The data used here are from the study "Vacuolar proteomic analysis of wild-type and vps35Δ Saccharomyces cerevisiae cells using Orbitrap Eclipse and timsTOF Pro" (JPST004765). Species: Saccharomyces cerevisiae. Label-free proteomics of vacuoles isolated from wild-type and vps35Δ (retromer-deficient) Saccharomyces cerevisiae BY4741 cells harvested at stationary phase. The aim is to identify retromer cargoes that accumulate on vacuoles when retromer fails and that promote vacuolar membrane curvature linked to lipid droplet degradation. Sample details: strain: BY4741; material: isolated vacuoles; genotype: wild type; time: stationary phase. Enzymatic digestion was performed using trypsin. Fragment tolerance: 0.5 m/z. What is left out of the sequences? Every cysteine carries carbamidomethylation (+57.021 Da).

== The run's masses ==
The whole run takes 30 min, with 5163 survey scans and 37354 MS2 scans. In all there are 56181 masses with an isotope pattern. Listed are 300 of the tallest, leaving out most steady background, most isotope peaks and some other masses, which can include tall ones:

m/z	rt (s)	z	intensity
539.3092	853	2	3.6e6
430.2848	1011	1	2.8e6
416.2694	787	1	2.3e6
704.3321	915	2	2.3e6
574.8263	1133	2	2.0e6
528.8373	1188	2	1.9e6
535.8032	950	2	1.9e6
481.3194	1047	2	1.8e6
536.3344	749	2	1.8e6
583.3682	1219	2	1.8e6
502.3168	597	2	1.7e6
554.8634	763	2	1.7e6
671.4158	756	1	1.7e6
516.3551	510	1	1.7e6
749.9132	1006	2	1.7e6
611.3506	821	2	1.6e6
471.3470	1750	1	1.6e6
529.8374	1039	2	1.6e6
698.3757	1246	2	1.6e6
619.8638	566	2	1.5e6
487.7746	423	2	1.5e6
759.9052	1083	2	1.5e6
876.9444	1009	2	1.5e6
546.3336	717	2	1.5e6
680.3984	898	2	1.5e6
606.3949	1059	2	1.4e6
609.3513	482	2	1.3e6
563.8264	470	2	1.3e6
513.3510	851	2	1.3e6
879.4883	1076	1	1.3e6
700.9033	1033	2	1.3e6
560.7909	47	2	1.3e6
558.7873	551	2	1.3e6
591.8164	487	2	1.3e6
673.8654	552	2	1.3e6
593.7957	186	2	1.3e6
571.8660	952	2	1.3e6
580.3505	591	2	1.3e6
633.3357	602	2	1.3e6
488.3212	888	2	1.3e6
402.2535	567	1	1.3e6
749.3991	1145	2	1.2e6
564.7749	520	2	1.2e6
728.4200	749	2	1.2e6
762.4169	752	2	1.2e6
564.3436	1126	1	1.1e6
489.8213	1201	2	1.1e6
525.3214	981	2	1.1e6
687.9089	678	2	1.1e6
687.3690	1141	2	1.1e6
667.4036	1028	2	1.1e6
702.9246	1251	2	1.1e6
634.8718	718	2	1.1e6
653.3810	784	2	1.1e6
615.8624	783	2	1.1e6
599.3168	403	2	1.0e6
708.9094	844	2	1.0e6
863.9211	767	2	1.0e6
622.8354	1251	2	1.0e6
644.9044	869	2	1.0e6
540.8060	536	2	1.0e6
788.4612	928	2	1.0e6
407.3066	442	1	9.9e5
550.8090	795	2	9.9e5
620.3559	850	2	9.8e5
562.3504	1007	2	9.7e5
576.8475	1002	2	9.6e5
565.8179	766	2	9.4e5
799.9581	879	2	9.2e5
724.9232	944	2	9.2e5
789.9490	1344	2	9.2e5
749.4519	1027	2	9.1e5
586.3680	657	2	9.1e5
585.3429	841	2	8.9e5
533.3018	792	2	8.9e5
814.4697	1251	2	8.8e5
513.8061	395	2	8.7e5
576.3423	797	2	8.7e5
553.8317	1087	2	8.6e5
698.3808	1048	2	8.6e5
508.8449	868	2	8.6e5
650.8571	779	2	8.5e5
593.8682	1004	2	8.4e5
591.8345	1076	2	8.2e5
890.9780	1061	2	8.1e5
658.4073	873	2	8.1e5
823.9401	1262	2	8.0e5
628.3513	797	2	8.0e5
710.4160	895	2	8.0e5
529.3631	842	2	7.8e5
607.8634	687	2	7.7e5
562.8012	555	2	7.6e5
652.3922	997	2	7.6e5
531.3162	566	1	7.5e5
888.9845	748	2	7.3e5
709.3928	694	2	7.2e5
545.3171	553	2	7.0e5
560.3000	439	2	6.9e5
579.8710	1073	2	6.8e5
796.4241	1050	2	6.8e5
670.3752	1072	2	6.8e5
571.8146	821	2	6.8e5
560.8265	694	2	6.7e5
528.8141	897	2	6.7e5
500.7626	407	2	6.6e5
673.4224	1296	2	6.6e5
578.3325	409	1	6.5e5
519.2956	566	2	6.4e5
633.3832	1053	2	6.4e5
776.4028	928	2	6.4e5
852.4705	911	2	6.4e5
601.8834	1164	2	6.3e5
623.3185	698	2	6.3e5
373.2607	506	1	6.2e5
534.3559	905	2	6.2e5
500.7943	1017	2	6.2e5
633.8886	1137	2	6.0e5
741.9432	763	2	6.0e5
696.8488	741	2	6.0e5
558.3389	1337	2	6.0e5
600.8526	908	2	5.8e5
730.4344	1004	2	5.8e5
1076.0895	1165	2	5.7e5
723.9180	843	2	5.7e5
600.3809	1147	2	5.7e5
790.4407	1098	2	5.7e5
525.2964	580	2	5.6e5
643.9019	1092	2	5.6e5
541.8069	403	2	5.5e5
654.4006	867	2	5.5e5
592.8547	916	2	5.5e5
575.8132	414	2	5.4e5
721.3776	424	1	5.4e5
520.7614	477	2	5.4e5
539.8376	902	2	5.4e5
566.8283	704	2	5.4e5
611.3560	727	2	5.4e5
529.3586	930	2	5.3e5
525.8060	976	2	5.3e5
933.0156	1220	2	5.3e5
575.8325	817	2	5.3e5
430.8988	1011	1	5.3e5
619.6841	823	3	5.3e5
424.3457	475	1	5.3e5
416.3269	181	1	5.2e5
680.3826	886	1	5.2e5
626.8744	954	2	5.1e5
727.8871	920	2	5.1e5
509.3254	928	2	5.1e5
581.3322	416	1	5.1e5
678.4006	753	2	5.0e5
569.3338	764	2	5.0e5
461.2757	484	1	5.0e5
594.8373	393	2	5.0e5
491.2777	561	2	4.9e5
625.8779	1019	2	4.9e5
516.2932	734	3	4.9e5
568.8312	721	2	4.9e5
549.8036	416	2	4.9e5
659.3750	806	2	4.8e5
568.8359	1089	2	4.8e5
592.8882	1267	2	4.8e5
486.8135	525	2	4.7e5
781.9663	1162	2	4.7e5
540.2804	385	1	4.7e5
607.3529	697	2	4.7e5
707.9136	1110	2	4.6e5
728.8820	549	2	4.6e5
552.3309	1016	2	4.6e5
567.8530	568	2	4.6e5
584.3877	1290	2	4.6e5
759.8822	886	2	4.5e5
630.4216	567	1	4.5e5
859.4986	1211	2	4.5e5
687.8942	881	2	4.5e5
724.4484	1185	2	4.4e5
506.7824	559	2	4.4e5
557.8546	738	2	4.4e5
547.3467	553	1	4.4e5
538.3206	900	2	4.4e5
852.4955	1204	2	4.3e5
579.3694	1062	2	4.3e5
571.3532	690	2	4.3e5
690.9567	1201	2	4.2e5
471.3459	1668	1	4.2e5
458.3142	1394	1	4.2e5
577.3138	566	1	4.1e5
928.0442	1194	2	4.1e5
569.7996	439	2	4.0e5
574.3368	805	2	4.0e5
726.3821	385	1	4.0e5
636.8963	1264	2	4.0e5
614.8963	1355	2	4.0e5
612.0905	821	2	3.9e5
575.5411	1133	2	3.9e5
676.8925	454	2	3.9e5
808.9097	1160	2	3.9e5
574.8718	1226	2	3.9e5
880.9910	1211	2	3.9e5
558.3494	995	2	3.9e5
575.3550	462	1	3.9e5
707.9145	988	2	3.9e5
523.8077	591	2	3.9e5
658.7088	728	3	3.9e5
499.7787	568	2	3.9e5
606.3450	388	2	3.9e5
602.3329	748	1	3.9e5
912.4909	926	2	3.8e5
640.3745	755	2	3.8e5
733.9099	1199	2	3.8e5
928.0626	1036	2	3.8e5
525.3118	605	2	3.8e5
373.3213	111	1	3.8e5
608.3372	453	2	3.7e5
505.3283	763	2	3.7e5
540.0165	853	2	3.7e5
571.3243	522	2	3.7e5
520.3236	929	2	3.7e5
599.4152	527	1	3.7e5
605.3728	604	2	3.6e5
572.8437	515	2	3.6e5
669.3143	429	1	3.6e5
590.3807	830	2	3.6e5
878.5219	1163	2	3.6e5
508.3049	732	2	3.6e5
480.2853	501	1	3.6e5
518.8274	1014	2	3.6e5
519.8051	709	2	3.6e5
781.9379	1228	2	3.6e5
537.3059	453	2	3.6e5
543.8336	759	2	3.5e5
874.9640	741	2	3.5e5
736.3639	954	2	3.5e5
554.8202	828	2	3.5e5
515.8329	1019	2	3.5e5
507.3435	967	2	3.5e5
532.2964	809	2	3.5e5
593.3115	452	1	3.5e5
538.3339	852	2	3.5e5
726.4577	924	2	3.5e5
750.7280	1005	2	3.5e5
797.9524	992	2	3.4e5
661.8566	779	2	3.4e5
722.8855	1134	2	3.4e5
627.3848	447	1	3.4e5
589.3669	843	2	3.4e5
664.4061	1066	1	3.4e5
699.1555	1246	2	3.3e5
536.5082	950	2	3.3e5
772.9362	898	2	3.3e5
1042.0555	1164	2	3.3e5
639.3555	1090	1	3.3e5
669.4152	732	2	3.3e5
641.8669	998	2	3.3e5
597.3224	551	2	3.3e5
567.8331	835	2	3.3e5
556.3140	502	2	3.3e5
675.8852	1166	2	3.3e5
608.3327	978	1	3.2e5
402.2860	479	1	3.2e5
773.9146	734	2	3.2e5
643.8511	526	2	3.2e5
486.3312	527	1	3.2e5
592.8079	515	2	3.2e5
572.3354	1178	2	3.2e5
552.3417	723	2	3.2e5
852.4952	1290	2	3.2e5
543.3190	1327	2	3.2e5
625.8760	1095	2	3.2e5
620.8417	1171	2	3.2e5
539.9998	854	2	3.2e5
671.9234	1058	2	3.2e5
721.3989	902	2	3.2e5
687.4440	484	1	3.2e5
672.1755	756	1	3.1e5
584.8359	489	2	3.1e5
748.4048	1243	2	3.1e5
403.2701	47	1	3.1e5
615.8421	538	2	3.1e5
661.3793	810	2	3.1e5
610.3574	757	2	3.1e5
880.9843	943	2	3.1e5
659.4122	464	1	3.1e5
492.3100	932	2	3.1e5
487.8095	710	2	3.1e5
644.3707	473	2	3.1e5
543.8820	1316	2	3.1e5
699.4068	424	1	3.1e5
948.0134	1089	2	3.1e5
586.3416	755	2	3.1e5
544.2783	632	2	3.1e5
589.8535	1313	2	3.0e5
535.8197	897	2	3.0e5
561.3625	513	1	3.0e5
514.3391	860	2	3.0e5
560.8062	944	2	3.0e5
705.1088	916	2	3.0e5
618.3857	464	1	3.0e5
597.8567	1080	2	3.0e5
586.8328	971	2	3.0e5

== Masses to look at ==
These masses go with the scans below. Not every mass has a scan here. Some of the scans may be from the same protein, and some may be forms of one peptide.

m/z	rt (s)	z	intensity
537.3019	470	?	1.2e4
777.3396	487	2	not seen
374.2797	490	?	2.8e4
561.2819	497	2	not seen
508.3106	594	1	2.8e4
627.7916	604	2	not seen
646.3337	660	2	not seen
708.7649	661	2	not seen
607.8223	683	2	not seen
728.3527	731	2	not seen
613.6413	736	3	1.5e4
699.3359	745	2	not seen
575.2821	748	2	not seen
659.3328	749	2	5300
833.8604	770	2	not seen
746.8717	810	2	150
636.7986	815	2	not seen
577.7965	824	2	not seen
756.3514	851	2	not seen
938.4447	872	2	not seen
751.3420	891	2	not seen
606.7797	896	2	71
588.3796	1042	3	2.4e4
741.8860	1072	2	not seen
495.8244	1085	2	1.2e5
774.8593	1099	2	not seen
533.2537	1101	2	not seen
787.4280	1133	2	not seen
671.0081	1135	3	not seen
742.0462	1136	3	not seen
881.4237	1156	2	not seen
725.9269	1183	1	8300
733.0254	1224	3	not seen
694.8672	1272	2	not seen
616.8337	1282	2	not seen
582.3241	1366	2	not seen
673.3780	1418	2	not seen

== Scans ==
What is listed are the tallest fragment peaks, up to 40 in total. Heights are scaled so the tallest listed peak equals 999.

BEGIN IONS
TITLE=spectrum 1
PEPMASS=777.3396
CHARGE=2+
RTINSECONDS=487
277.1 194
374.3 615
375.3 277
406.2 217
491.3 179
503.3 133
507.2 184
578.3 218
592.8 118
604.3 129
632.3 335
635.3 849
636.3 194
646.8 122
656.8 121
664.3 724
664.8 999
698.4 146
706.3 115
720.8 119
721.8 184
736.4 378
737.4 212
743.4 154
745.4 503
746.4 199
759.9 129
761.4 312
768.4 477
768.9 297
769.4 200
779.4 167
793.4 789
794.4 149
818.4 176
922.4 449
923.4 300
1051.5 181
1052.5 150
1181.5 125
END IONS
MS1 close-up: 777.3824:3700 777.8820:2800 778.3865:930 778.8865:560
Call: LIM[Oxidation]EEEGTGSDSNR (secure, 99%)
Source protein: Uncharacterized vacuolar membrane protein YML018C (YML018C, Q03730)
Explained peaks: 491.3 = y4 | 578.3 = y5 | 635.3 = y6 | 736.4 = y7 | 793.4 = y8 | 922.4 = y9 | 1051.5 = y10 | 664.3 = y12^2+ | 720.8 = y13^2+ | 374.3 = b3 | 503.3 = b4 | 632.3 = b5 | 761.4 = b6 | 818.4 = b7 | 743.4 = b6-H2O | 604.3 = a5 | 768.4 = parent-H2O^2+ | 636.3 = y6 M+1 | 737.4 = y7 M+1 | 794.4 = y8 M+1 | 923.4 = y9 M+1 | 1052.5 = y10 M+1

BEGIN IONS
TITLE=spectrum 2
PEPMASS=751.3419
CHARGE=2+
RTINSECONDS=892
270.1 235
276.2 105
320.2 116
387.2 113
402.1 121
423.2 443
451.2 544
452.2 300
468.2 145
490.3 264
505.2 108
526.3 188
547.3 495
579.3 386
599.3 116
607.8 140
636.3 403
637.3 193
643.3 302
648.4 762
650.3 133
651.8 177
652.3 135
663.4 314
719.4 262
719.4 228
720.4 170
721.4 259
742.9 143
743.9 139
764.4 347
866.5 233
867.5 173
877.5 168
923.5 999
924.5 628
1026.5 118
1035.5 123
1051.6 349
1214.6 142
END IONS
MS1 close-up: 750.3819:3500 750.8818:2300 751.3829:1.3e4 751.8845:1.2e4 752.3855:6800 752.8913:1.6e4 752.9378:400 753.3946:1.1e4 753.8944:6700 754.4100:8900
Call: DTAYQGFATGDLDK (secure, 99%)
Source protein: Aspartate aminotransferase, cytoplasmic (AAT2, P23542)
Explained peaks: 490.3 = y4 | 547.3 = y5 | 648.4 = y6 | 719.4 = y7 | 866.5 = y8 | 923.5 = y9 | 1051.6 = y10 | 526.3 = y10^2+ | 1214.6 = y11 | 607.8 = y11^2+ | 643.3 = y12^2+ | 451.2 = b4 | 579.3 = b5 | 636.3 = b6 | 270.1 = b3-H2O | 423.2 = a4 | 637.3 = b6 M+1 | 924.5 = y9 M+1

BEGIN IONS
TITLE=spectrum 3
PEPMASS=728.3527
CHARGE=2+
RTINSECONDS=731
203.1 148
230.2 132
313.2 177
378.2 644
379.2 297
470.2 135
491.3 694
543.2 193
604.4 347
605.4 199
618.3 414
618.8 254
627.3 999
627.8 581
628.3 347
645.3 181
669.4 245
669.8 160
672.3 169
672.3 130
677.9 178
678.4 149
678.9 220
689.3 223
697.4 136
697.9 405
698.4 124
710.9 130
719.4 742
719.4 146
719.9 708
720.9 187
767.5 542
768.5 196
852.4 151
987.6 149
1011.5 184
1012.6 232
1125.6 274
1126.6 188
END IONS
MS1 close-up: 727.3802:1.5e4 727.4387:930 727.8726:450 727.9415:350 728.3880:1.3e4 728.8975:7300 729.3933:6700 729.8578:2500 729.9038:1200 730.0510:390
Call: TTQNDEYILSGSK (secure, 99%)
Source protein: General transcriptional corepressor TUP1 (TUP1, P16649)
Explained peaks: 378.2 = y4 | 491.3 = y5 | 604.4 = y6 | 767.5 = y7 | 1011.5 = y9 | 1125.6 = y10 | 627.3 = y11^2+ | 677.9 = y12^2+ | 203.1 = b2 | 689.3 = b6 | 852.4 = b7 | 618.3 = y11-H2O^2+ | 313.2 = b3-H2O | 543.2 = b5-NH3 | 672.3 = b6-NH3 | 719.4 = parent-H2O^2+ | 768.5 = y7 M+1 | 1126.6 = y10 M+1

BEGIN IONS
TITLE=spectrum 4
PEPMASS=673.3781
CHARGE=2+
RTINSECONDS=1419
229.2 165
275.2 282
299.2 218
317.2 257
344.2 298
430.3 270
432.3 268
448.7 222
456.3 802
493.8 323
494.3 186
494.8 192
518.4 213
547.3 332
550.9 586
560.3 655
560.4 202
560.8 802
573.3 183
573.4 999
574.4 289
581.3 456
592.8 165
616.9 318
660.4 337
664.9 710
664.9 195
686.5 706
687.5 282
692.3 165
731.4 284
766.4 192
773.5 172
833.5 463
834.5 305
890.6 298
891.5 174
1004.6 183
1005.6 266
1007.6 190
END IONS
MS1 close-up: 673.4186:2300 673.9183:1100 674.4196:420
Call: LDLNGFLNAIQK (secure, 99%)
Source protein: Aspartate aminotransferase, cytoplasmic (AAT2, P23542)
Explained peaks: 275.2 = y2 | 573.4 = y5 | 686.5 = y6 | 344.2 = y6^2+ | 833.5 = y7 | 890.6 = y8 | 1004.6 = y9 | 616.9 = y11^2+ | 229.2 = b2 | 456.3 = b4 | 660.4 = b6 | 773.5 = b7 | 574.4 = y5 M+1 | 687.5 = y6 M+1 | 834.5 = y7 M+1 | 891.5 = y8 M+1

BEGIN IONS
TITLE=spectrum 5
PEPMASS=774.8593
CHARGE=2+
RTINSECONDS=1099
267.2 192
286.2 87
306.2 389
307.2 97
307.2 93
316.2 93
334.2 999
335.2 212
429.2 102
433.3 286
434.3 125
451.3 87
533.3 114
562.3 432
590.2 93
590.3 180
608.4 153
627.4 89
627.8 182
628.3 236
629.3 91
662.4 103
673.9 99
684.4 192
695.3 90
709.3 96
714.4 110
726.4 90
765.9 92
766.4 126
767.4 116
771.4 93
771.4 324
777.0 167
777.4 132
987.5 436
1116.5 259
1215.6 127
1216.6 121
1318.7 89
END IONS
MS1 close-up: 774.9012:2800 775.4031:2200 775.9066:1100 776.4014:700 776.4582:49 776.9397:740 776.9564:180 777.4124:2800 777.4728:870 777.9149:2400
Call: FWVESEGPHANLY (secure, 99%)
Source protein: Phospholipid-transporting ATPase DNF2 (DNF2, Q12675)
Explained peaks: 714.4 = y6 | 771.4 = y7 | 987.5 = y9 | 1116.5 = y10 | 1215.6 = y11 | 608.4 = y11^2+ | 334.2 = b2 | 433.3 = b3 | 562.3 = b4 | 627.8 = b11^2+ | 684.4 = b12^2+ | 316.2 = b2-H2O | 306.2 = a2 | 765.9 = parent-H2O^2+ | 1216.6 = y11 M+1

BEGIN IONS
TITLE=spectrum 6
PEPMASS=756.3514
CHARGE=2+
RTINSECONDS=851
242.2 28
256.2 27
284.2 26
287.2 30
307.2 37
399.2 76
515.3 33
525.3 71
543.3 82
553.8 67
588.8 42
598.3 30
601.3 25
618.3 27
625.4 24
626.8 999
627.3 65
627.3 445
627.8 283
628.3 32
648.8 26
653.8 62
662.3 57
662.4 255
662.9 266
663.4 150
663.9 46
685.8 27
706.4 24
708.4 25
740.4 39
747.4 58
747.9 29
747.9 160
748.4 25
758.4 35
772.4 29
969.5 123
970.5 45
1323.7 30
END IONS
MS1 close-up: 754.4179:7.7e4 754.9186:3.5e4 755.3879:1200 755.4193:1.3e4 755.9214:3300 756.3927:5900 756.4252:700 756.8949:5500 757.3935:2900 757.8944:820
Call: TSAPSVNDDLLHNE (probable, 90%)
Source protein: Dihydroxyacetone kinase 1 (DAK1, P54838)
Explained peaks: 399.2 = y3 | 625.4 = y5 | 740.4 = y6 | 969.5 = y8 | 626.8 = y11^2+ | 1323.7 = y12 | 662.4 = y12^2+ | 543.3 = b6 | 772.4 = b8 | 242.2 = b3-H2O | 525.3 = b6-H2O | 515.3 = a6 | 747.4 = parent-H2O^2+ | 970.5 = y8 M+1

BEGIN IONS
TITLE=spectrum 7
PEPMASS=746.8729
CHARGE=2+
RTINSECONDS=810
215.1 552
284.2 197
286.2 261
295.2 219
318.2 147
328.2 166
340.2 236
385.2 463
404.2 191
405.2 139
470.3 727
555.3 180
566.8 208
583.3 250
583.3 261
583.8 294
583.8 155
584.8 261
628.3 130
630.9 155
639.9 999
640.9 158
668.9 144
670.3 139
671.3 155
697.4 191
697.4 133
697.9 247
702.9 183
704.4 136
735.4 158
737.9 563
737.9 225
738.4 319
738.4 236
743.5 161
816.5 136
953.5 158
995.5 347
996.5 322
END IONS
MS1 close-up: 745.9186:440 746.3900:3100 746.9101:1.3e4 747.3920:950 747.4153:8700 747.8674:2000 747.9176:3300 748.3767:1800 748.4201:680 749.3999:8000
Call: VDLGIGAYRDDNGK (secure, 99%)
Source protein: Aspartate aminotransferase, cytoplasmic (AAT2, P23542)
Explained peaks: 318.2 = y3 | 704.4 = y6 | 995.5 = y9 | 583.3 = y11^2+ | 639.9 = y12^2+ | 697.4 = y13^2+ | 215.1 = b2 | 328.2 = b3 | 385.2 = b4 | 555.3 = b6 | 737.9 = parent-H2O^2+

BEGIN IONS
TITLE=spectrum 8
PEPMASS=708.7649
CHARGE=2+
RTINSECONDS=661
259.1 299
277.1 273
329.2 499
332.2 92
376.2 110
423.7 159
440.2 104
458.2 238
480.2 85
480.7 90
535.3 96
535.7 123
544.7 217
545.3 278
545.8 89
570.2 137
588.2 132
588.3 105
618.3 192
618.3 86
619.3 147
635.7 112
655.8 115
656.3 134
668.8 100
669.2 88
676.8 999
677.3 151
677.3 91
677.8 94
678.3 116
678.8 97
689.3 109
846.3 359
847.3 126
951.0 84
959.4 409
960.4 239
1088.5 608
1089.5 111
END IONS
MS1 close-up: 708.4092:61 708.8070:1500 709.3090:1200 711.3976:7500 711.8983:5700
Call: HSM[Oxidation]SEEELEM[Oxidation]Y (secure, 99%)
Source protein: Probable mannosyltransferase KTR4 (KTR4, P38131)
Explained peaks: 329.2 = y2 | 458.2 = y3 | 588.2 = b5 | 846.3 = b7 | 423.7 = b7^2+ | 959.4 = b8 | 480.2 = b8^2+ | 1088.5 = b9 | 544.7 = b9^2+ | 618.3 = b10^2+ | 440.2 = y3-H2O | 570.2 = b5-H2O | 689.3 = a6 | 847.3 = b7 M+1 | 960.4 = b8 M+1 | 1089.5 = b9 M+1

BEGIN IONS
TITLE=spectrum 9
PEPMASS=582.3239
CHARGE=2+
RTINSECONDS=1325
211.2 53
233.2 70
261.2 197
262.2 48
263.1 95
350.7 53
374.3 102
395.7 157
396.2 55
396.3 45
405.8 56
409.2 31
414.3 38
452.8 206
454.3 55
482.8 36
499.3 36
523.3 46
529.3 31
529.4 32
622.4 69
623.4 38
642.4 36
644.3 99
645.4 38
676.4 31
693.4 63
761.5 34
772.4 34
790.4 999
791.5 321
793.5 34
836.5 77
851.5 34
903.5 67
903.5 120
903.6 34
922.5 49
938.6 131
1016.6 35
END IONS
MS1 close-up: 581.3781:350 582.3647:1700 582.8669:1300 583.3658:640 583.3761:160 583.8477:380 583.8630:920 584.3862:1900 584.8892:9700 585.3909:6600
Call: FLLPAVNFDK (secure, 99%)
Source protein: Very-long-chain 3-oxoacyl-CoA reductase (IFA38, P38286) (or a close relative)
Explained peaks: 262.2 = y2 | 409.2 = y3 | 523.3 = y4 | 622.4 = y5 | 693.4 = y6 | 790.4 = y7 | 395.7 = y7^2+ | 903.5 = y8 | 1016.6 = y9 | 261.2 = b2 | 374.3 = b3 | 676.4 = y6-NH3 | 772.4 = y7-H2O | 454.3 = b4-NH3 | 233.2 = a2 | 791.5 = y7 M+1

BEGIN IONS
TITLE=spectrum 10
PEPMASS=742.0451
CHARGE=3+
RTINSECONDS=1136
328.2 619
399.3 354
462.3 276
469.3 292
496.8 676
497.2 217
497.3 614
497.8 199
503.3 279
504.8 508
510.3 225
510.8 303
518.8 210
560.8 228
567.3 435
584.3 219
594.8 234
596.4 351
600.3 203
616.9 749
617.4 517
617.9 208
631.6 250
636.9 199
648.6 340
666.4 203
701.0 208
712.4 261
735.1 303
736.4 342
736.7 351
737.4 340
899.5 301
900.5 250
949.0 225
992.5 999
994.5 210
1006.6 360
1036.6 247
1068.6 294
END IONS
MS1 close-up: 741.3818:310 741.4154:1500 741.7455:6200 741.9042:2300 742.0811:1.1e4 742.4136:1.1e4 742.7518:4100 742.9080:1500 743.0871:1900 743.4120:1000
Call: VNNVGQSHSIPVPFLETEEK (probable, 90%)
Source protein: Very-long-chain 3-oxoacyl-CoA reductase (IFA38, P38286) (or a close relative)
Explained peaks: 992.5 = y8 | 496.8 = y8^2+ | 594.8 = y10^2+ | 899.5 = y16^2+ | 600.3 = y16^3+ | 949.0 = y17^2+ | 328.2 = b3 | 462.3 = b9^2+ | 1036.6 = b10 | 518.8 = b10^2+ | 567.3 = b11^2+ | 616.9 = b12^2+ | 584.3 = a6 | 736.4 = parent-H2O^3+

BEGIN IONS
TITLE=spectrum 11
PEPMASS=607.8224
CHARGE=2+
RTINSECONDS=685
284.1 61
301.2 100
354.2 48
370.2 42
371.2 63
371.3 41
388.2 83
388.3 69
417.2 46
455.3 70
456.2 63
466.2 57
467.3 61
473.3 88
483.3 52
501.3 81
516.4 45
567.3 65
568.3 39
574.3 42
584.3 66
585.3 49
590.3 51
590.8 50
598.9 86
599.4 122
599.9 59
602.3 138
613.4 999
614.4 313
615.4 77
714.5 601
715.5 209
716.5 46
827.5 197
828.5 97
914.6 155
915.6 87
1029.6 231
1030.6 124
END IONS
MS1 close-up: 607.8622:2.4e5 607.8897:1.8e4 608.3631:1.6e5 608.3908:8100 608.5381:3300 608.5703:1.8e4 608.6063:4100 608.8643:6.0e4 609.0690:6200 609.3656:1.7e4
Call: DNGGQELIVAAK (outside chance, 35%) / none of these (favoured, 65%)
Source protein: Probable pyridoxal 5'-phosphate synthase subunit SNO2 (SNO2, P53823) (or a close relative), if the peptide is right
Explained peaks: 388.2 = y4 | 501.3 = y5 | 614.4 = y6 | 714.5 = b7 | 827.5 = b8 | 370.2 = y4-H2O | 371.2 = y4-NH3 | 483.3 = y5-H2O | 455.3 = b5-NH3 | 584.3 = b6-NH3 | 598.9 = parent-H2O^2+ | 615.4 = y6 M+1 | 715.5 = b7 M+1 | 828.5 = b8 M+1

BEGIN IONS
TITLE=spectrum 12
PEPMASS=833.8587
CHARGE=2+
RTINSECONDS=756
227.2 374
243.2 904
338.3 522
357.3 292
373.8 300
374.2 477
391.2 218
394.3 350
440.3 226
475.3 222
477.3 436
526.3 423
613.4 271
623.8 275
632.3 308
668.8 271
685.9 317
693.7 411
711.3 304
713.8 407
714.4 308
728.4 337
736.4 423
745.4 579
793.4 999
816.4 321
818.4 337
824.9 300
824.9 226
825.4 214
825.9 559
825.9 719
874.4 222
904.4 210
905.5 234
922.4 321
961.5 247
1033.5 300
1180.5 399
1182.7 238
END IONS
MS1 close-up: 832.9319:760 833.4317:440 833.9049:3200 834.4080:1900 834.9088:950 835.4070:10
Relative to scan 1, the neutral mass is about 113.04 Da heavier. Shared peaks include scan 1's y7, y8 and y9. Shifted by that mass: scan 1's b5 to 745.4 (b6 here), b6 to 874.4 (b7 here).
Call: ELIMEEEGTGSDSNR (probable, 90%)
Source protein: Uncharacterized vacuolar membrane protein YML018C (YML018C, Q03730)
Explained peaks: 736.4 = y7 | 793.4 = y8 | 922.4 = y9 | 526.3 = y10^2+ | 1180.5 = y11 | 243.2 = b2 | 745.4 = b6 | 874.4 = b7 | 904.4 = y9-H2O | 905.5 = y9-NH3 | 338.3 = b3-H2O | 824.9 = parent-H2O^2+

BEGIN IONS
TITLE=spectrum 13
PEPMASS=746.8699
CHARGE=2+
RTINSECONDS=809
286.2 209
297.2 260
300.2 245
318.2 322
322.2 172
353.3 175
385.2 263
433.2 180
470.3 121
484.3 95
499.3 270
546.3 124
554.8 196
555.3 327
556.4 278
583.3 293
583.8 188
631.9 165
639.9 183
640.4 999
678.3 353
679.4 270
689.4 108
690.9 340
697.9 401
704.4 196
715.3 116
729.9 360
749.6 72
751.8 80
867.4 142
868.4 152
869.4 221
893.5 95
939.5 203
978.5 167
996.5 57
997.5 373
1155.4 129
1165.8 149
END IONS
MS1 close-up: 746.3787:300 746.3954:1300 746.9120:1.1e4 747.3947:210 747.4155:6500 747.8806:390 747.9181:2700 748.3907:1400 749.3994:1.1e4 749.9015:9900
The same precursor as scan 7 and at about the same time. Recurring here: scan 7's b4, b6, y3, y6, y11^2+ and y12^2+.
Call: VDLGIGAYRDDNGK (secure, 98%)
Source protein: Aspartate aminotransferase, cytoplasmic (AAT2, P23542)
Explained peaks: 318.2 = y3 | 433.2 = y4 | 704.4 = y6 | 867.4 = y7 | 554.8 = y10^2+ | 583.3 = y11^2+ | 639.9 = y12^2+ | 385.2 = b4 | 555.3 = b6 | 978.5 = y9-NH3 | 470.3 = a5 | 300.2 = a3 or y3-H2O

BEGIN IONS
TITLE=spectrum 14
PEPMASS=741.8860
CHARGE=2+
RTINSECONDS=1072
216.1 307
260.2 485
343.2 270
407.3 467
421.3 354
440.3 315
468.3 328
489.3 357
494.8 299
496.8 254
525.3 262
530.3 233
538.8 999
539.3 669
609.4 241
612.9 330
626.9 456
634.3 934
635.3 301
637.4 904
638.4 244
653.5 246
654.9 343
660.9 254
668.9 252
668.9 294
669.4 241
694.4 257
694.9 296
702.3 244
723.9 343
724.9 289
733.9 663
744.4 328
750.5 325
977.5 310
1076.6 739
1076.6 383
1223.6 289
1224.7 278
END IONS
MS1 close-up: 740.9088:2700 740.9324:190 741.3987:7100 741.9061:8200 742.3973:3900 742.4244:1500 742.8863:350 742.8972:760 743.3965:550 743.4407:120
Call: IHGISEPENVFIQ (probable, 90%)
Source protein: Kynureninase (BNA5, Q05979)
Explained peaks: 260.2 = y2 | 407.3 = y3 | 421.3 = b4 | 637.4 = b6 | 977.5 = b9 | 1076.6 = b10 | 538.8 = b10^2+ | 1223.6 = b11 | 668.9 = b12^2+ | 609.4 = a6 | 489.3 = b9^2+ or y4-NH3 | 638.4 = b6 M+1 | 1224.7 = b11 M+1

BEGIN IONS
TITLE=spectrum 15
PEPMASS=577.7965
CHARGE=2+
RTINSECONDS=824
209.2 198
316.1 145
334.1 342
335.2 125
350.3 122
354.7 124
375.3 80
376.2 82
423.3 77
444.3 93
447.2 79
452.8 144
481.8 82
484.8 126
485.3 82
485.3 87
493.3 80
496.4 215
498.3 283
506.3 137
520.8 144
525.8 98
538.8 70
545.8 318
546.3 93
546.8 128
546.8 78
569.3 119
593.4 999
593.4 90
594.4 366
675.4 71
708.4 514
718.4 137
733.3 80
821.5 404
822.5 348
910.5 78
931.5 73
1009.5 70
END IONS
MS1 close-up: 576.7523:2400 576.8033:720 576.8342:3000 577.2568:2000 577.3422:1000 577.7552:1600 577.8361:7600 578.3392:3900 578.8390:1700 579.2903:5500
Call: DAM[Oxidation]IDPLHVK (secure, 99%)
Source protein: Vacuolar membrane-associated protein IML1 (IML1, P47170)
Explained peaks: 496.4 = y4 | 593.4 = y5 | 708.4 = y6 | 354.7 = y6^2+ | 821.5 = y7 | 484.8 = y8^2+ | 334.1 = b3 | 447.2 = b4 | 316.1 = b3-H2O

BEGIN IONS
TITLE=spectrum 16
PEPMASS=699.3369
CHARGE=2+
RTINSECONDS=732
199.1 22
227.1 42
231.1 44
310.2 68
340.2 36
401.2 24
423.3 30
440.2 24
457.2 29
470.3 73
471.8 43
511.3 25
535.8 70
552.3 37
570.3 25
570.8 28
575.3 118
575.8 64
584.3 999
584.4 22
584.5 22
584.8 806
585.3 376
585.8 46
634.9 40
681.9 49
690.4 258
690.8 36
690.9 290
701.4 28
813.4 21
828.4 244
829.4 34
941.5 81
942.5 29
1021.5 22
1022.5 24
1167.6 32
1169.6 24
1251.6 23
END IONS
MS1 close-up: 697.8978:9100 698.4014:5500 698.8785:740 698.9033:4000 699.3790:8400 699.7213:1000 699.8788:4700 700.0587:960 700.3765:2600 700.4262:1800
Call: ETPELTEQWHK (secure, 99%)
Source protein: Aspartate aminotransferase, cytoplasmic (AAT2, P23542)
Explained peaks: 470.3 = y3 | 828.4 = y6 | 941.5 = y7 | 535.8 = y8^2+ | 1167.6 = y9 | 584.3 = y9^2+ | 634.9 = y10^2+ | 231.1 = b2 | 457.2 = b4 | 570.3 = b5 | 575.3 = y9-H2O^2+ | 310.2 = b3-H2O | 440.2 = b4-NH3 | 552.3 = b5-H2O | 690.4 = parent-H2O^2+ | 829.4 = y6 M+1 | 942.5 = y7 M+1

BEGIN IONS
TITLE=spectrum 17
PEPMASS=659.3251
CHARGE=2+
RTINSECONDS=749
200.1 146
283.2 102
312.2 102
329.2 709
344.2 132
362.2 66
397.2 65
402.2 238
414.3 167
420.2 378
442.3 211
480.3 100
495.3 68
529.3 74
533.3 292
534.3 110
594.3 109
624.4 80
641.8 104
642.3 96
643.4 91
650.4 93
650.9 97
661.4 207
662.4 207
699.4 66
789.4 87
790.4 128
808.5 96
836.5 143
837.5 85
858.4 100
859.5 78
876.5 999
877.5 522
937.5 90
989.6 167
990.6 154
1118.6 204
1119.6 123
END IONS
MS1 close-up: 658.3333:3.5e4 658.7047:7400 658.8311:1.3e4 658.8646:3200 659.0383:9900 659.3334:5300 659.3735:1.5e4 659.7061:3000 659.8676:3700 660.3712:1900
Call: AQELSQQLHTY (secure, 99%)
Source protein: MEMO1 family protein MHO1 (MHO1, P47085)
Explained peaks: 283.2 = y2 | 420.2 = y3 | 533.3 = y4 | 661.4 = y5 | 789.4 = y6 | 876.5 = y7 | 989.6 = y8 | 495.3 = y8^2+ | 1118.6 = y9 | 200.1 = b2 | 329.2 = b3 | 442.3 = b4 | 529.3 = b5 | 402.2 = y3-H2O | 858.4 = y7-H2O | 312.2 = b3-NH3 | 414.3 = a4 | 650.4 = parent-H2O^2+ | 534.3 = y4 M+1 | 877.5 = y7 M+1

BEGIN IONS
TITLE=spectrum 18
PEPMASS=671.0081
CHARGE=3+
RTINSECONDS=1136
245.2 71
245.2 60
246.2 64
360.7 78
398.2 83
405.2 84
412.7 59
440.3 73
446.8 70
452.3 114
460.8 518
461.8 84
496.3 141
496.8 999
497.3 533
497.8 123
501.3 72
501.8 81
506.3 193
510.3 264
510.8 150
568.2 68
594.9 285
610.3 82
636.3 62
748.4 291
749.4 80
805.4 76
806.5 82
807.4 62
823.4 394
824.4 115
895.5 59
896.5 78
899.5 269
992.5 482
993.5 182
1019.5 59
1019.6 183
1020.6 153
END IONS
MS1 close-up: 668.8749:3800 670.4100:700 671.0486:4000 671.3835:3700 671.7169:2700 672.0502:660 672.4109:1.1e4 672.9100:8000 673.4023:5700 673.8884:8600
Relative to scan 10, this peptide measures about 213.11 Da lighter. The peaks in common include scan 10's y8, y8^2+, y10^2+ and y16^2+. Moved by the same mass, divided by the ion's charge: scan 10's b10 to 823.4 (b8 here), b11^2+ to 460.8 (b9^2+ here), b12^2+ to 510.3 (b10^2+ here).
Call: NVGQSHSIPVPFLETEEK (secure, 99%)
Source protein: Very-long-chain 3-oxoacyl-CoA reductase (IFA38, P38286) (or a close relative)
Explained peaks: 405.2 = y3 | 506.3 = y4 | 748.4 = y6 | 895.5 = y7 | 992.5 = y8 | 496.8 = y8^2+ | 594.9 = y10^2+ | 899.5 = y16^2+ | 823.4 = b8 | 460.8 = b9^2+ | 1019.6 = b10 | 510.3 = b10^2+ | 805.4 = b8-H2O | 806.5 = b8-NH3 | 501.3 = b10-H2O^2+ | 749.4 = y6 M+1 | 824.4 = b8 M+1 | 993.5 = y8 M+1

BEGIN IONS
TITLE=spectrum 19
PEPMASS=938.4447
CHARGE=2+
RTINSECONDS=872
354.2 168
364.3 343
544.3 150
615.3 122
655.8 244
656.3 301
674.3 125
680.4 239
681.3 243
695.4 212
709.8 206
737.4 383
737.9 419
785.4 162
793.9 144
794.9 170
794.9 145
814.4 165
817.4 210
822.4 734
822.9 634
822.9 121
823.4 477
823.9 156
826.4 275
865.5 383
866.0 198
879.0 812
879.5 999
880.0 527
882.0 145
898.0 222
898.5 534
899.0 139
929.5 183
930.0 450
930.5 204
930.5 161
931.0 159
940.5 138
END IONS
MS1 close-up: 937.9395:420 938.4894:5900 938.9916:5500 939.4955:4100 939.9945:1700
Call: LIHNDSSYNHEYLGIT (secure, 99%)
Source protein: Aspartate aminotransferase, cytoplasmic (AAT2, P23542)
Explained peaks: 695.4 = y6 | 882.0 = y15^2+ | 364.3 = b3 | 680.4 = b6 | 930.5 = b8 | 655.8 = b11^2+ | 737.4 = b12^2+ | 822.4 = b14^2+ | 879.0 = b15^2+ | 814.4 = y7-H2O

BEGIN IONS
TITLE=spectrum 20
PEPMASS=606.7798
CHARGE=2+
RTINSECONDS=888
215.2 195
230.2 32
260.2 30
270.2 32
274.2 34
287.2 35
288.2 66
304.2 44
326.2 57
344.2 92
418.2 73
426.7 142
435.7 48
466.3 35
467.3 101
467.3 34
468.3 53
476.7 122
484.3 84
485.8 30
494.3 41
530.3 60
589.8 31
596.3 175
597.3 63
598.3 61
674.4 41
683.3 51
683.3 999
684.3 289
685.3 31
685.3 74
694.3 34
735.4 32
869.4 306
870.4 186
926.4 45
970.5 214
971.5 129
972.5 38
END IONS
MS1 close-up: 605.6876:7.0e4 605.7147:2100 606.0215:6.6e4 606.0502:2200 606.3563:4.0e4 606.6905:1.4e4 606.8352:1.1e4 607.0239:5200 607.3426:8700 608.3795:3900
Call: ELTWSEYER (secure, 99%)
Source protein: Phospholipid-transporting ATPase DNF2 (DNF2, Q12675)
Explained peaks: 304.2 = y2 | 467.3 = y3 | 596.3 = y4 | 683.3 = y5 | 869.4 = y6 | 970.5 = y7 | 485.8 = y7^2+ | 344.2 = b3 | 530.3 = b4 | 287.2 = y2-NH3 | 476.7 = y7-H2O^2+ | 326.2 = b3-H2O | 215.2 = a2 | 597.3 = y4 M+1 | 684.3 = y5 M+1 | 870.4 = y6 M+1 | 971.5 = y7 M+1

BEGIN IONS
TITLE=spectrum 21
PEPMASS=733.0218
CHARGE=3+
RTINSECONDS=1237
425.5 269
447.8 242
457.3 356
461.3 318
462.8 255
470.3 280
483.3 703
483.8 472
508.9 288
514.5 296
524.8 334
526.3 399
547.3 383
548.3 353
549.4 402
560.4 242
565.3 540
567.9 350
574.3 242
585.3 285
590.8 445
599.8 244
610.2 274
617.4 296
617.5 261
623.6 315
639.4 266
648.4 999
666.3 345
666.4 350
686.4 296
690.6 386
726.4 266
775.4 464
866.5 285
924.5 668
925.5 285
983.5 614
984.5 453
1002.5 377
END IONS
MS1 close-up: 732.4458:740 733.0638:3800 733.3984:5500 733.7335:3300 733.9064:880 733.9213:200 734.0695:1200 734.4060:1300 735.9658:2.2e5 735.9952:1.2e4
Relative to scan 2, the neutral mass is about 695.37 Da heavier. Recurring here: that scan's y5, y6, y8 and y10^2+.
Call: NHIALFDTAYQGFATGDLDK (probable, 90%)
Source protein: Aspartate aminotransferase, cytoplasmic (AAT2, P23542)
Explained peaks: 547.3 = y5 | 648.4 = y6 | 866.5 = y8 | 526.3 = y10^2+ | 549.4 = b5 | 983.5 = b9 | 666.4 = b12^2+ | 775.4 = b14^2+ | 984.5 = b9 M+1

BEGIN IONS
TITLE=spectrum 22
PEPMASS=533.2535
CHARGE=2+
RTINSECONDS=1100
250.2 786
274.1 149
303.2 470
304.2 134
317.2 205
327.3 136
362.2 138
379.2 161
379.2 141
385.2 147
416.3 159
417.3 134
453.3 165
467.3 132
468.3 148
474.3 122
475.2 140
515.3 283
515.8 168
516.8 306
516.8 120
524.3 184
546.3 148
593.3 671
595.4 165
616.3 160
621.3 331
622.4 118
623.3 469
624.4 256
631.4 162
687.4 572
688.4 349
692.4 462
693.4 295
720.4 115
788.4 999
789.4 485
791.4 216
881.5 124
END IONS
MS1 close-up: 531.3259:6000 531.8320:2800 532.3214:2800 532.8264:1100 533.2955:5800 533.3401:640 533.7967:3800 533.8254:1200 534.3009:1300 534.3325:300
Call: NYTGDVLHF (secure, 99%)
Source protein: Dihydroxyacetone kinase 1 (DAK1, P54838)
Explained peaks: 303.2 = y2 | 416.3 = y3 | 515.3 = y4 | 687.4 = y6 | 788.4 = y7 | 379.2 = b3 | 362.2 = b3-NH3 | 250.2 = a2 | 524.3 = parent-H2O^2+ | 789.4 = y7 M+1

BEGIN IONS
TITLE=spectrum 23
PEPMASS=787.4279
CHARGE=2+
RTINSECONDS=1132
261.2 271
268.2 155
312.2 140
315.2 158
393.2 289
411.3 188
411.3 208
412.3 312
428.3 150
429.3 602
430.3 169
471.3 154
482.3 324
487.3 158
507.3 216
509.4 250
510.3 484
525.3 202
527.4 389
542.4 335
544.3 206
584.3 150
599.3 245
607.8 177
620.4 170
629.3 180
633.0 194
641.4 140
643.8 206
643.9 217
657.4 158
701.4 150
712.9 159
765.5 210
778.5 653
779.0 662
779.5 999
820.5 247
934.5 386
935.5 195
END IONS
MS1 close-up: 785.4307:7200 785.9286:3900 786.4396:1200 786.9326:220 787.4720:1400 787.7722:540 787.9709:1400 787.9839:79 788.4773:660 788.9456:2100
Call: QVSLVINYDLPANK (secure, 99%)
Source protein: ATP-dependent RNA helicase eIF4A (TIF1, P10081)
Explained peaks: 261.2 = y2 | 429.3 = y4 | 542.4 = y5 | 657.4 = y6 | 820.5 = y7 | 934.5 = y8 | 315.2 = b3 | 428.3 = b4 | 527.4 = b5 | 412.3 = y4-NH3 | 525.3 = y5-NH3 | 509.4 = b5-H2O | 510.3 = b5-NH3 | 411.3 = b4-NH3 or y4-H2O | 778.5 = parent-H2O^2+ | 430.3 = y4 M+1 | 935.5 = y8 M+1

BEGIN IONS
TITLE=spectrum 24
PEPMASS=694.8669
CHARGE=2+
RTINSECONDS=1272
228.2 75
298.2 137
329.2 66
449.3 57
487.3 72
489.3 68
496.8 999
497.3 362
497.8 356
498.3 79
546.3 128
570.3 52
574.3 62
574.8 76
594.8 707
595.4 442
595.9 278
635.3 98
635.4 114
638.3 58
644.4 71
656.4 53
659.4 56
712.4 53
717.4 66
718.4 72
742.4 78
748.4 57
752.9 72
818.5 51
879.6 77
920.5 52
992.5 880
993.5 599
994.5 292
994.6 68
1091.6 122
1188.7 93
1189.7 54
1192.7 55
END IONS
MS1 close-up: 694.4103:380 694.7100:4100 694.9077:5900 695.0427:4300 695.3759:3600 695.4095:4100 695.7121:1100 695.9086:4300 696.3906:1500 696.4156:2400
Compared with scan 18, the neutral mass is about 622.28 Da lighter. Shared peaks include that scan's y6, y8, y8^2+ and y10^2+.
Call: SIPVPFLETEEK (favoured, 80%) / none of these (outside chance, 20%)
Source protein: Very-long-chain 3-oxoacyl-CoA reductase (IFA38, P38286) (or a close relative), if the peptide is right
Explained peaks: 635.4 = y5 | 748.4 = y6 | 992.5 = y8 | 496.8 = y8^2+ | 1091.6 = y9 | 546.3 = y9^2+ | 1188.7 = y10 | 594.8 = y10^2+ | 298.2 = b3 | 489.3 = y4-NH3 | 993.5 = y8 M+1 | 1189.7 = y10 M+1

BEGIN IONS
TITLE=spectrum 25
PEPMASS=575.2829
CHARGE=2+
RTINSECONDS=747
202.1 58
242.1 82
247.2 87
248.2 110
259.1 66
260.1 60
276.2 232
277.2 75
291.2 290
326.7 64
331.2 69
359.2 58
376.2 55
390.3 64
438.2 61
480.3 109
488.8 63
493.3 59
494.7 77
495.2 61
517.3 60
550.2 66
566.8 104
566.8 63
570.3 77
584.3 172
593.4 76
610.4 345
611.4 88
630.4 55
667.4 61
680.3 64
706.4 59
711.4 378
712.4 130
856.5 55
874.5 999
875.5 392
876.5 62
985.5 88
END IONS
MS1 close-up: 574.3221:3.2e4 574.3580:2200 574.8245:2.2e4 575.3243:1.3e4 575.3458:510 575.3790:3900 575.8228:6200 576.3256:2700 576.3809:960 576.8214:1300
Call: FQYTGYVGSK (secure, 99%)
Source protein: MEMO1 family protein MHO1 (MHO1, P47085)
Explained peaks: 291.2 = y3 | 390.3 = y4 | 610.4 = y6 | 711.4 = y7 | 874.5 = y8 | 276.2 = b2 | 593.4 = y6-NH3 | 856.5 = y8-H2O | 259.1 = b2-NH3 | 248.2 = a2 | 985.5 = b9-H2O or y9-NH3 | 611.4 = y6 M+1 | 712.4 = y7 M+1 | 875.5 = y8 M+1

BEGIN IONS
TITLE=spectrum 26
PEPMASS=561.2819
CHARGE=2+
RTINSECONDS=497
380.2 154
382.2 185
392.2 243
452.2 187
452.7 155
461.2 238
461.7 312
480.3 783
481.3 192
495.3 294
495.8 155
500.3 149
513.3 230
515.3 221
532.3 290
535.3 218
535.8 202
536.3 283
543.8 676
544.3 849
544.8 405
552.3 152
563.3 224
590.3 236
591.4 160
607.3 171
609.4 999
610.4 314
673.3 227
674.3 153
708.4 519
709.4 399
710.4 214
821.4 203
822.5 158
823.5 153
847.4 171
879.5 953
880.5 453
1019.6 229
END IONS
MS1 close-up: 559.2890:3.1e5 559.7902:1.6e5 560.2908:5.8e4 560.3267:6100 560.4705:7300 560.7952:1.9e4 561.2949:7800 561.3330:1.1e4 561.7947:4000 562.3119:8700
Call: NQGNVEYVAK (secure, 99%)
Source protein: Aspartate aminotransferase, cytoplasmic (AAT2, P23542)
Explained peaks: 480.3 = y4 | 609.4 = y5 | 708.4 = y6 | 822.5 = y7 | 879.5 = y8 | 513.3 = b5 | 495.3 = b5-H2O | 552.3 = parent-H2O^2+ | 481.3 = y4 M+1 | 610.4 = y5 M+1 | 880.5 = y8 M+1

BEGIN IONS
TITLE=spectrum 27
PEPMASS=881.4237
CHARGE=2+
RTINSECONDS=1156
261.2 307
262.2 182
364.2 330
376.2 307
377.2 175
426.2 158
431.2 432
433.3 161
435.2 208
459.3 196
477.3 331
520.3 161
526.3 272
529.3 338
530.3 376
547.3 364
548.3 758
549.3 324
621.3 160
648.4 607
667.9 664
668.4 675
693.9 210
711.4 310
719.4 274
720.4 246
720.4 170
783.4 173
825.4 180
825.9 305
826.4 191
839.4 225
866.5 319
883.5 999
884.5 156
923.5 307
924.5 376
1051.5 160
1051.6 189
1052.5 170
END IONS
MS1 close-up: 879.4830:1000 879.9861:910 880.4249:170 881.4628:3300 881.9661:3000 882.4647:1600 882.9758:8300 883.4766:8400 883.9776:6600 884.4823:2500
Against scan 2, the neutral mass is about 260.16 Da heavier. The peaks in common include that scan's y5, y6, y7, y8, y9, y10 and y10^2+. Shifted by that mass: that scan's b4 to 711.4 (b6 here), b5 to 839.4 (b7 here).
Call: LFDTAYQGFATGDLDK (probable, 90%)
Source protein: Aspartate aminotransferase, cytoplasmic (AAT2, P23542)
Explained peaks: 262.2 = y2 | 547.3 = y5 | 648.4 = y6 | 719.4 = y7 | 866.5 = y8 | 923.5 = y9 | 1051.6 = y10 | 526.3 = y10^2+ | 693.9 = y13^2+ | 261.2 = b2 | 376.2 = b3 | 477.3 = b4 | 548.3 = b5 | 711.4 = b6 | 839.4 = b7 | 459.3 = b4-H2O | 530.3 = b5-H2O | 520.3 = a5 | 549.3 = b5 M+1

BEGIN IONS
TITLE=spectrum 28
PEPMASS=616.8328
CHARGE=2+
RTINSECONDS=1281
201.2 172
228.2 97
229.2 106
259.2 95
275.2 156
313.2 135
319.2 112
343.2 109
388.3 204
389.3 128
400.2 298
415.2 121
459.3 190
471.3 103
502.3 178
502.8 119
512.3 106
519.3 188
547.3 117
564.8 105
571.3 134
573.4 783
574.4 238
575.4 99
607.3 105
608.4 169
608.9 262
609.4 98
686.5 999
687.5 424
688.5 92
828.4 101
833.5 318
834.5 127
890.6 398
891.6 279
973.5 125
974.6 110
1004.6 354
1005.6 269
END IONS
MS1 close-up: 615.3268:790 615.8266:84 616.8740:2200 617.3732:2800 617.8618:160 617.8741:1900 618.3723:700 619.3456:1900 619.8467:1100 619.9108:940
Compared with scan 4, this peptide measures about 113.09 Da lighter. The peaks in common include scan 4's y2, y5, y6, y7, y8 and y9. Moved by the same mass: scan 4's b4 to 343.2 (b3 here), b6 to 547.3 (b5 here).
Call: DLNGFLNAIQK (secure, 99%)
Source protein: Aspartate aminotransferase, cytoplasmic (AAT2, P23542)
Explained peaks: 275.2 = y2 | 388.3 = y3 | 459.3 = y4 | 573.4 = y5 | 686.5 = y6 | 833.5 = y7 | 890.6 = y8 | 1004.6 = y9 | 502.8 = y9^2+ | 229.2 = b2 | 343.2 = b3 | 400.2 = b4 | 547.3 = b5 | 828.4 = b8-NH3 | 201.2 = a2 | 519.3 = a5 | 574.4 = y5 M+1 | 687.5 = y6 M+1 | 834.5 = y7 M+1 | 891.6 = y8 M+1 | 1005.6 = y9 M+1

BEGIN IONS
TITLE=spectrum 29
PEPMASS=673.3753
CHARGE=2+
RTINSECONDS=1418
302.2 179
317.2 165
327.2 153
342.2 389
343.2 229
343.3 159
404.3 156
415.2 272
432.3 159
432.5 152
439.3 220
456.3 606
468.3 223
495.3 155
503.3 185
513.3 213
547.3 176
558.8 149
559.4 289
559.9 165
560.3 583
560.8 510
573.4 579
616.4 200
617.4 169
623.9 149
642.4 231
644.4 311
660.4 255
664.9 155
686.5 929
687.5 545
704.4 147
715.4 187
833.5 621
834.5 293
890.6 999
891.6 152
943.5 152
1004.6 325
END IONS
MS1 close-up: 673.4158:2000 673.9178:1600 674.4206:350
The same precursor as scan 4 and at about the same time. The peaks in common include that scan's b4, b6, y5, y6, y7, y8 and y9.
Call: LDLNGFLNAIQK (secure, 99%)
Source protein: Aspartate aminotransferase, cytoplasmic (AAT2, P23542)
Explained peaks: 573.4 = y5 | 686.5 = y6 | 833.5 = y7 | 890.6 = y8 | 1004.6 = y9 | 559.4 = y10^2+ | 342.2 = b3 | 456.3 = b4 | 513.3 = b5 | 660.4 = b6 | 439.3 = b4-NH3 | 495.3 = b5-H2O | 642.4 = b6-H2O | 687.5 = y6 M+1 | 834.5 = y7 M+1 | 891.6 = y8 M+1

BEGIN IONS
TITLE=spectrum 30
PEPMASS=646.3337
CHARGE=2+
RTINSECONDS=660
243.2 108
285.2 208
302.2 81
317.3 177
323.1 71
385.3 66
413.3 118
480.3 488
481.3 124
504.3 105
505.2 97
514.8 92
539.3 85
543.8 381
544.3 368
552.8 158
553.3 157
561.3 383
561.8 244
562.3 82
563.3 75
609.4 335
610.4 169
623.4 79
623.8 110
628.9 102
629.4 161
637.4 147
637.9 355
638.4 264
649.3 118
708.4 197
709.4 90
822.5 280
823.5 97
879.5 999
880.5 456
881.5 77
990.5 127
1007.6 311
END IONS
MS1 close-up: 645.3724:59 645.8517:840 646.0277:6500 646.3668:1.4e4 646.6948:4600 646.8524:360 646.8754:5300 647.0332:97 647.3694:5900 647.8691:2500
Compared with scan 26, this peptide measures about 170.10 Da heavier. Recurring here: scan 26's y4, y5, y6, y7 and y8.
Call: GLNQGNVEYVAK (secure, 99%)
Source protein: Aspartate aminotransferase, cytoplasmic (AAT2, P23542)
Explained peaks: 317.3 = y3 | 480.3 = y4 | 609.4 = y5 | 708.4 = y6 | 822.5 = y7 | 879.5 = y8 | 1007.6 = y9 | 504.3 = y9^2+ | 561.3 = y10^2+ | 285.2 = b3 | 413.3 = b4 | 990.5 = y9-NH3 | 385.3 = a4 | 637.4 = parent-H2O^2+ | 481.3 = y4 M+1 | 610.4 = y5 M+1 | 709.4 = y6 M+1 | 823.5 = y7 M+1 | 880.5 = y8 M+1

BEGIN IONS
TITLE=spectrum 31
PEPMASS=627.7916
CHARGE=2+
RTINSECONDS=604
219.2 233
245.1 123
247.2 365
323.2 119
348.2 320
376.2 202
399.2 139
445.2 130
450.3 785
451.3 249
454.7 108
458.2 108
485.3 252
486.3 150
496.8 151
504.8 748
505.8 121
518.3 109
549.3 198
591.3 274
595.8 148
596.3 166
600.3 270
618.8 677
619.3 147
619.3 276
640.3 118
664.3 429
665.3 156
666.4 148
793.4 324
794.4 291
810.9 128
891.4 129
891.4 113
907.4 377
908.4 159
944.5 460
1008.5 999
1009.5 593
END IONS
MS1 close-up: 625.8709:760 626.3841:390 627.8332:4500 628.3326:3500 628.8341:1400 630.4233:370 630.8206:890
Call: FVTNEDVGAM[Oxidation]R (secure, 99%)
Source protein: ATP-dependent RNA helicase eIF4A (TIF1, P10081)
Explained peaks: 450.3 = y4 | 549.3 = y5 | 664.3 = y6 | 793.4 = y7 | 907.4 = y8 | 1008.5 = y9 | 504.8 = y9^2+ | 247.2 = b2 | 348.2 = b3 | 591.3 = b5 | 376.2 = y3-NH3 | 445.2 = b4-NH3 | 219.2 = a2 | 618.8 = parent-H2O^2+ | 451.3 = y4 M+1 | 665.3 = y6 M+1 | 908.4 = y8 M+1 | 1009.5 = y9 M+1

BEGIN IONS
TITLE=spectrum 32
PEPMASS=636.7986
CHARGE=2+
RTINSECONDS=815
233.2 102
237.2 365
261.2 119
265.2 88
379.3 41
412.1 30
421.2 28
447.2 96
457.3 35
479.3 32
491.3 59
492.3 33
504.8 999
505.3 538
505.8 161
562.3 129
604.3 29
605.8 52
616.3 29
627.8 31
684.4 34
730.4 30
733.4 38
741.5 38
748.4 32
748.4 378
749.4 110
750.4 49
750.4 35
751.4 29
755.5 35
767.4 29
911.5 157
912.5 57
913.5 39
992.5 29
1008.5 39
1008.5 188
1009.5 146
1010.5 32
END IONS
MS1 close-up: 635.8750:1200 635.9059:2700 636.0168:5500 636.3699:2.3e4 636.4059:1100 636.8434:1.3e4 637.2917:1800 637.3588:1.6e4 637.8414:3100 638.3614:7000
Call: TYPYWANETK (secure, 99%)
Source protein: Aspartate aminotransferase, cytoplasmic (AAT2, P23542)
Explained peaks: 491.3 = y4 | 562.3 = y5 | 748.4 = y6 | 911.5 = y7 | 1008.5 = y8 | 504.8 = y8^2+ | 265.2 = b2 | 730.4 = y6-H2O | 447.2 = y7-H2O^2+ | 237.2 = a2 | 627.8 = parent-H2O^2+ | 749.4 = y6 M+1 | 912.5 = y7 M+1 | 1009.5 = y8 M+1

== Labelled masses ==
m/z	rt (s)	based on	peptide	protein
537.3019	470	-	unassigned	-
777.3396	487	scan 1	LIM[Oxidation]EEEGTGSDSNR	YML018C
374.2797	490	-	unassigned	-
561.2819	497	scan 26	NQGNVEYVAK	AAT2
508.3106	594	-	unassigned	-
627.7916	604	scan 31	FVTNEDVGAM[Oxidation]R	TIF1
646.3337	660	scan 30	GLNQGNVEYVAK	AAT2
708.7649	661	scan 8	HSM[Oxidation]SEEELEM[Oxidation]Y	KTR4
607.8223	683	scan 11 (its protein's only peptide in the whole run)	DNGGQELIVAAK (only a guess)	SNO2 (or a close relative), if the peptide is right (rests on one peptide)
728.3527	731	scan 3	TTQNDEYILSGSK	TUP1
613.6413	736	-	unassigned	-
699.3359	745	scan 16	ETPELTEQWHK	AAT2
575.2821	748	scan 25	FQYTGYVGSK	MHO1
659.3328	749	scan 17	AQELSQQLHTY	MHO1
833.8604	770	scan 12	ELIMEEEGTGSDSNR	YML018C
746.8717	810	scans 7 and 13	VDLGIGAYRDDNGK	AAT2
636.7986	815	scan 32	TYPYWANETK	AAT2
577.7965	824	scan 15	DAM[Oxidation]IDPLHVK	IML1
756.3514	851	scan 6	TSAPSVNDDLLHNE	DAK1
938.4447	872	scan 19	LIHNDSSYNHEYLGIT	AAT2
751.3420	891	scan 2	DTAYQGFATGDLDK	AAT2
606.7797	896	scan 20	ELTWSEYER	DNF2
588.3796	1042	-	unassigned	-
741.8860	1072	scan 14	IHGISEPENVFIQ	BNA5
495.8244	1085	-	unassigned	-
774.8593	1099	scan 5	FWVESEGPHANLY	DNF2
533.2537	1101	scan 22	NYTGDVLHF	DAK1
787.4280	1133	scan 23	QVSLVINYDLPANK	TIF1
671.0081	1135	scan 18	NVGQSHSIPVPFLETEEK	IFA38 (or a close relative)
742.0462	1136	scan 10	VNNVGQSHSIPVPFLETEEK	IFA38 (or a close relative)
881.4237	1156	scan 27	LFDTAYQGFATGDLDK	AAT2
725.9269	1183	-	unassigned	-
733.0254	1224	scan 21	NHIALFDTAYQGFATGDLDK	AAT2
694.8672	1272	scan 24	SIPVPFLETEEK (uncertain)	IFA38 (or a close relative), if the peptide is right
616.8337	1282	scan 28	DLNGFLNAIQK	AAT2
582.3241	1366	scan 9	FLLPAVNFDK	IFA38 (or a close relative)
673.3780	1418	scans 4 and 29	LDLNGFLNAIQK	AAT2

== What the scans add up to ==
- Scans 1 and 12: 2 peptides of Uncharacterized vacuolar membrane protein YML018C (YML018C, Q03730). These scans cover residues 83-97 of its 393 residues.
- Scans 2, 4, 7, 13, 16, 19, 21, 26, 27, 28, 29, 30 and 32: 11 peptides of Aspartate aminotransferase, cytoplasmic (AAT2, P23542). These scans cover residues 33-46, 59-74, 151-160, 162-173, 210-229, 312-322 and 392-403 of its 418 residues.
- Scans 5 and 20: 2 peptides of Phospholipid-transporting ATPase DNF2 (DNF2, Q12675). These scans cover residues 512-524 and 960-968 of its 1612 residues.
- Scans 6 and 22: 2 peptides of Dihydroxyacetone kinase 1 (DAK1, P54838). These scans cover residues 104-112 and 361-374 of its 584 residues.
- Scans 9, 10 and 18: 3 peptides of Very-long-chain 3-oxoacyl-CoA reductase (IFA38, P38286). These scans cover residues 47-56 and 145-164 of its 347 residues. Each could also come from a close relative. Scan 24 may belong here too.
- Scans 17 and 25: 2 peptides of MEMO1 family protein MHO1 (MHO1, P47085). These scans cover residues 17-27 and 207-216 of its 338 residues.
- Scans 23 and 31: 2 peptides of ATP-dependent RNA helicase eIF4A (TIF1, P10081). These scans cover residues 328-341 and 363-373 of its 395 residues.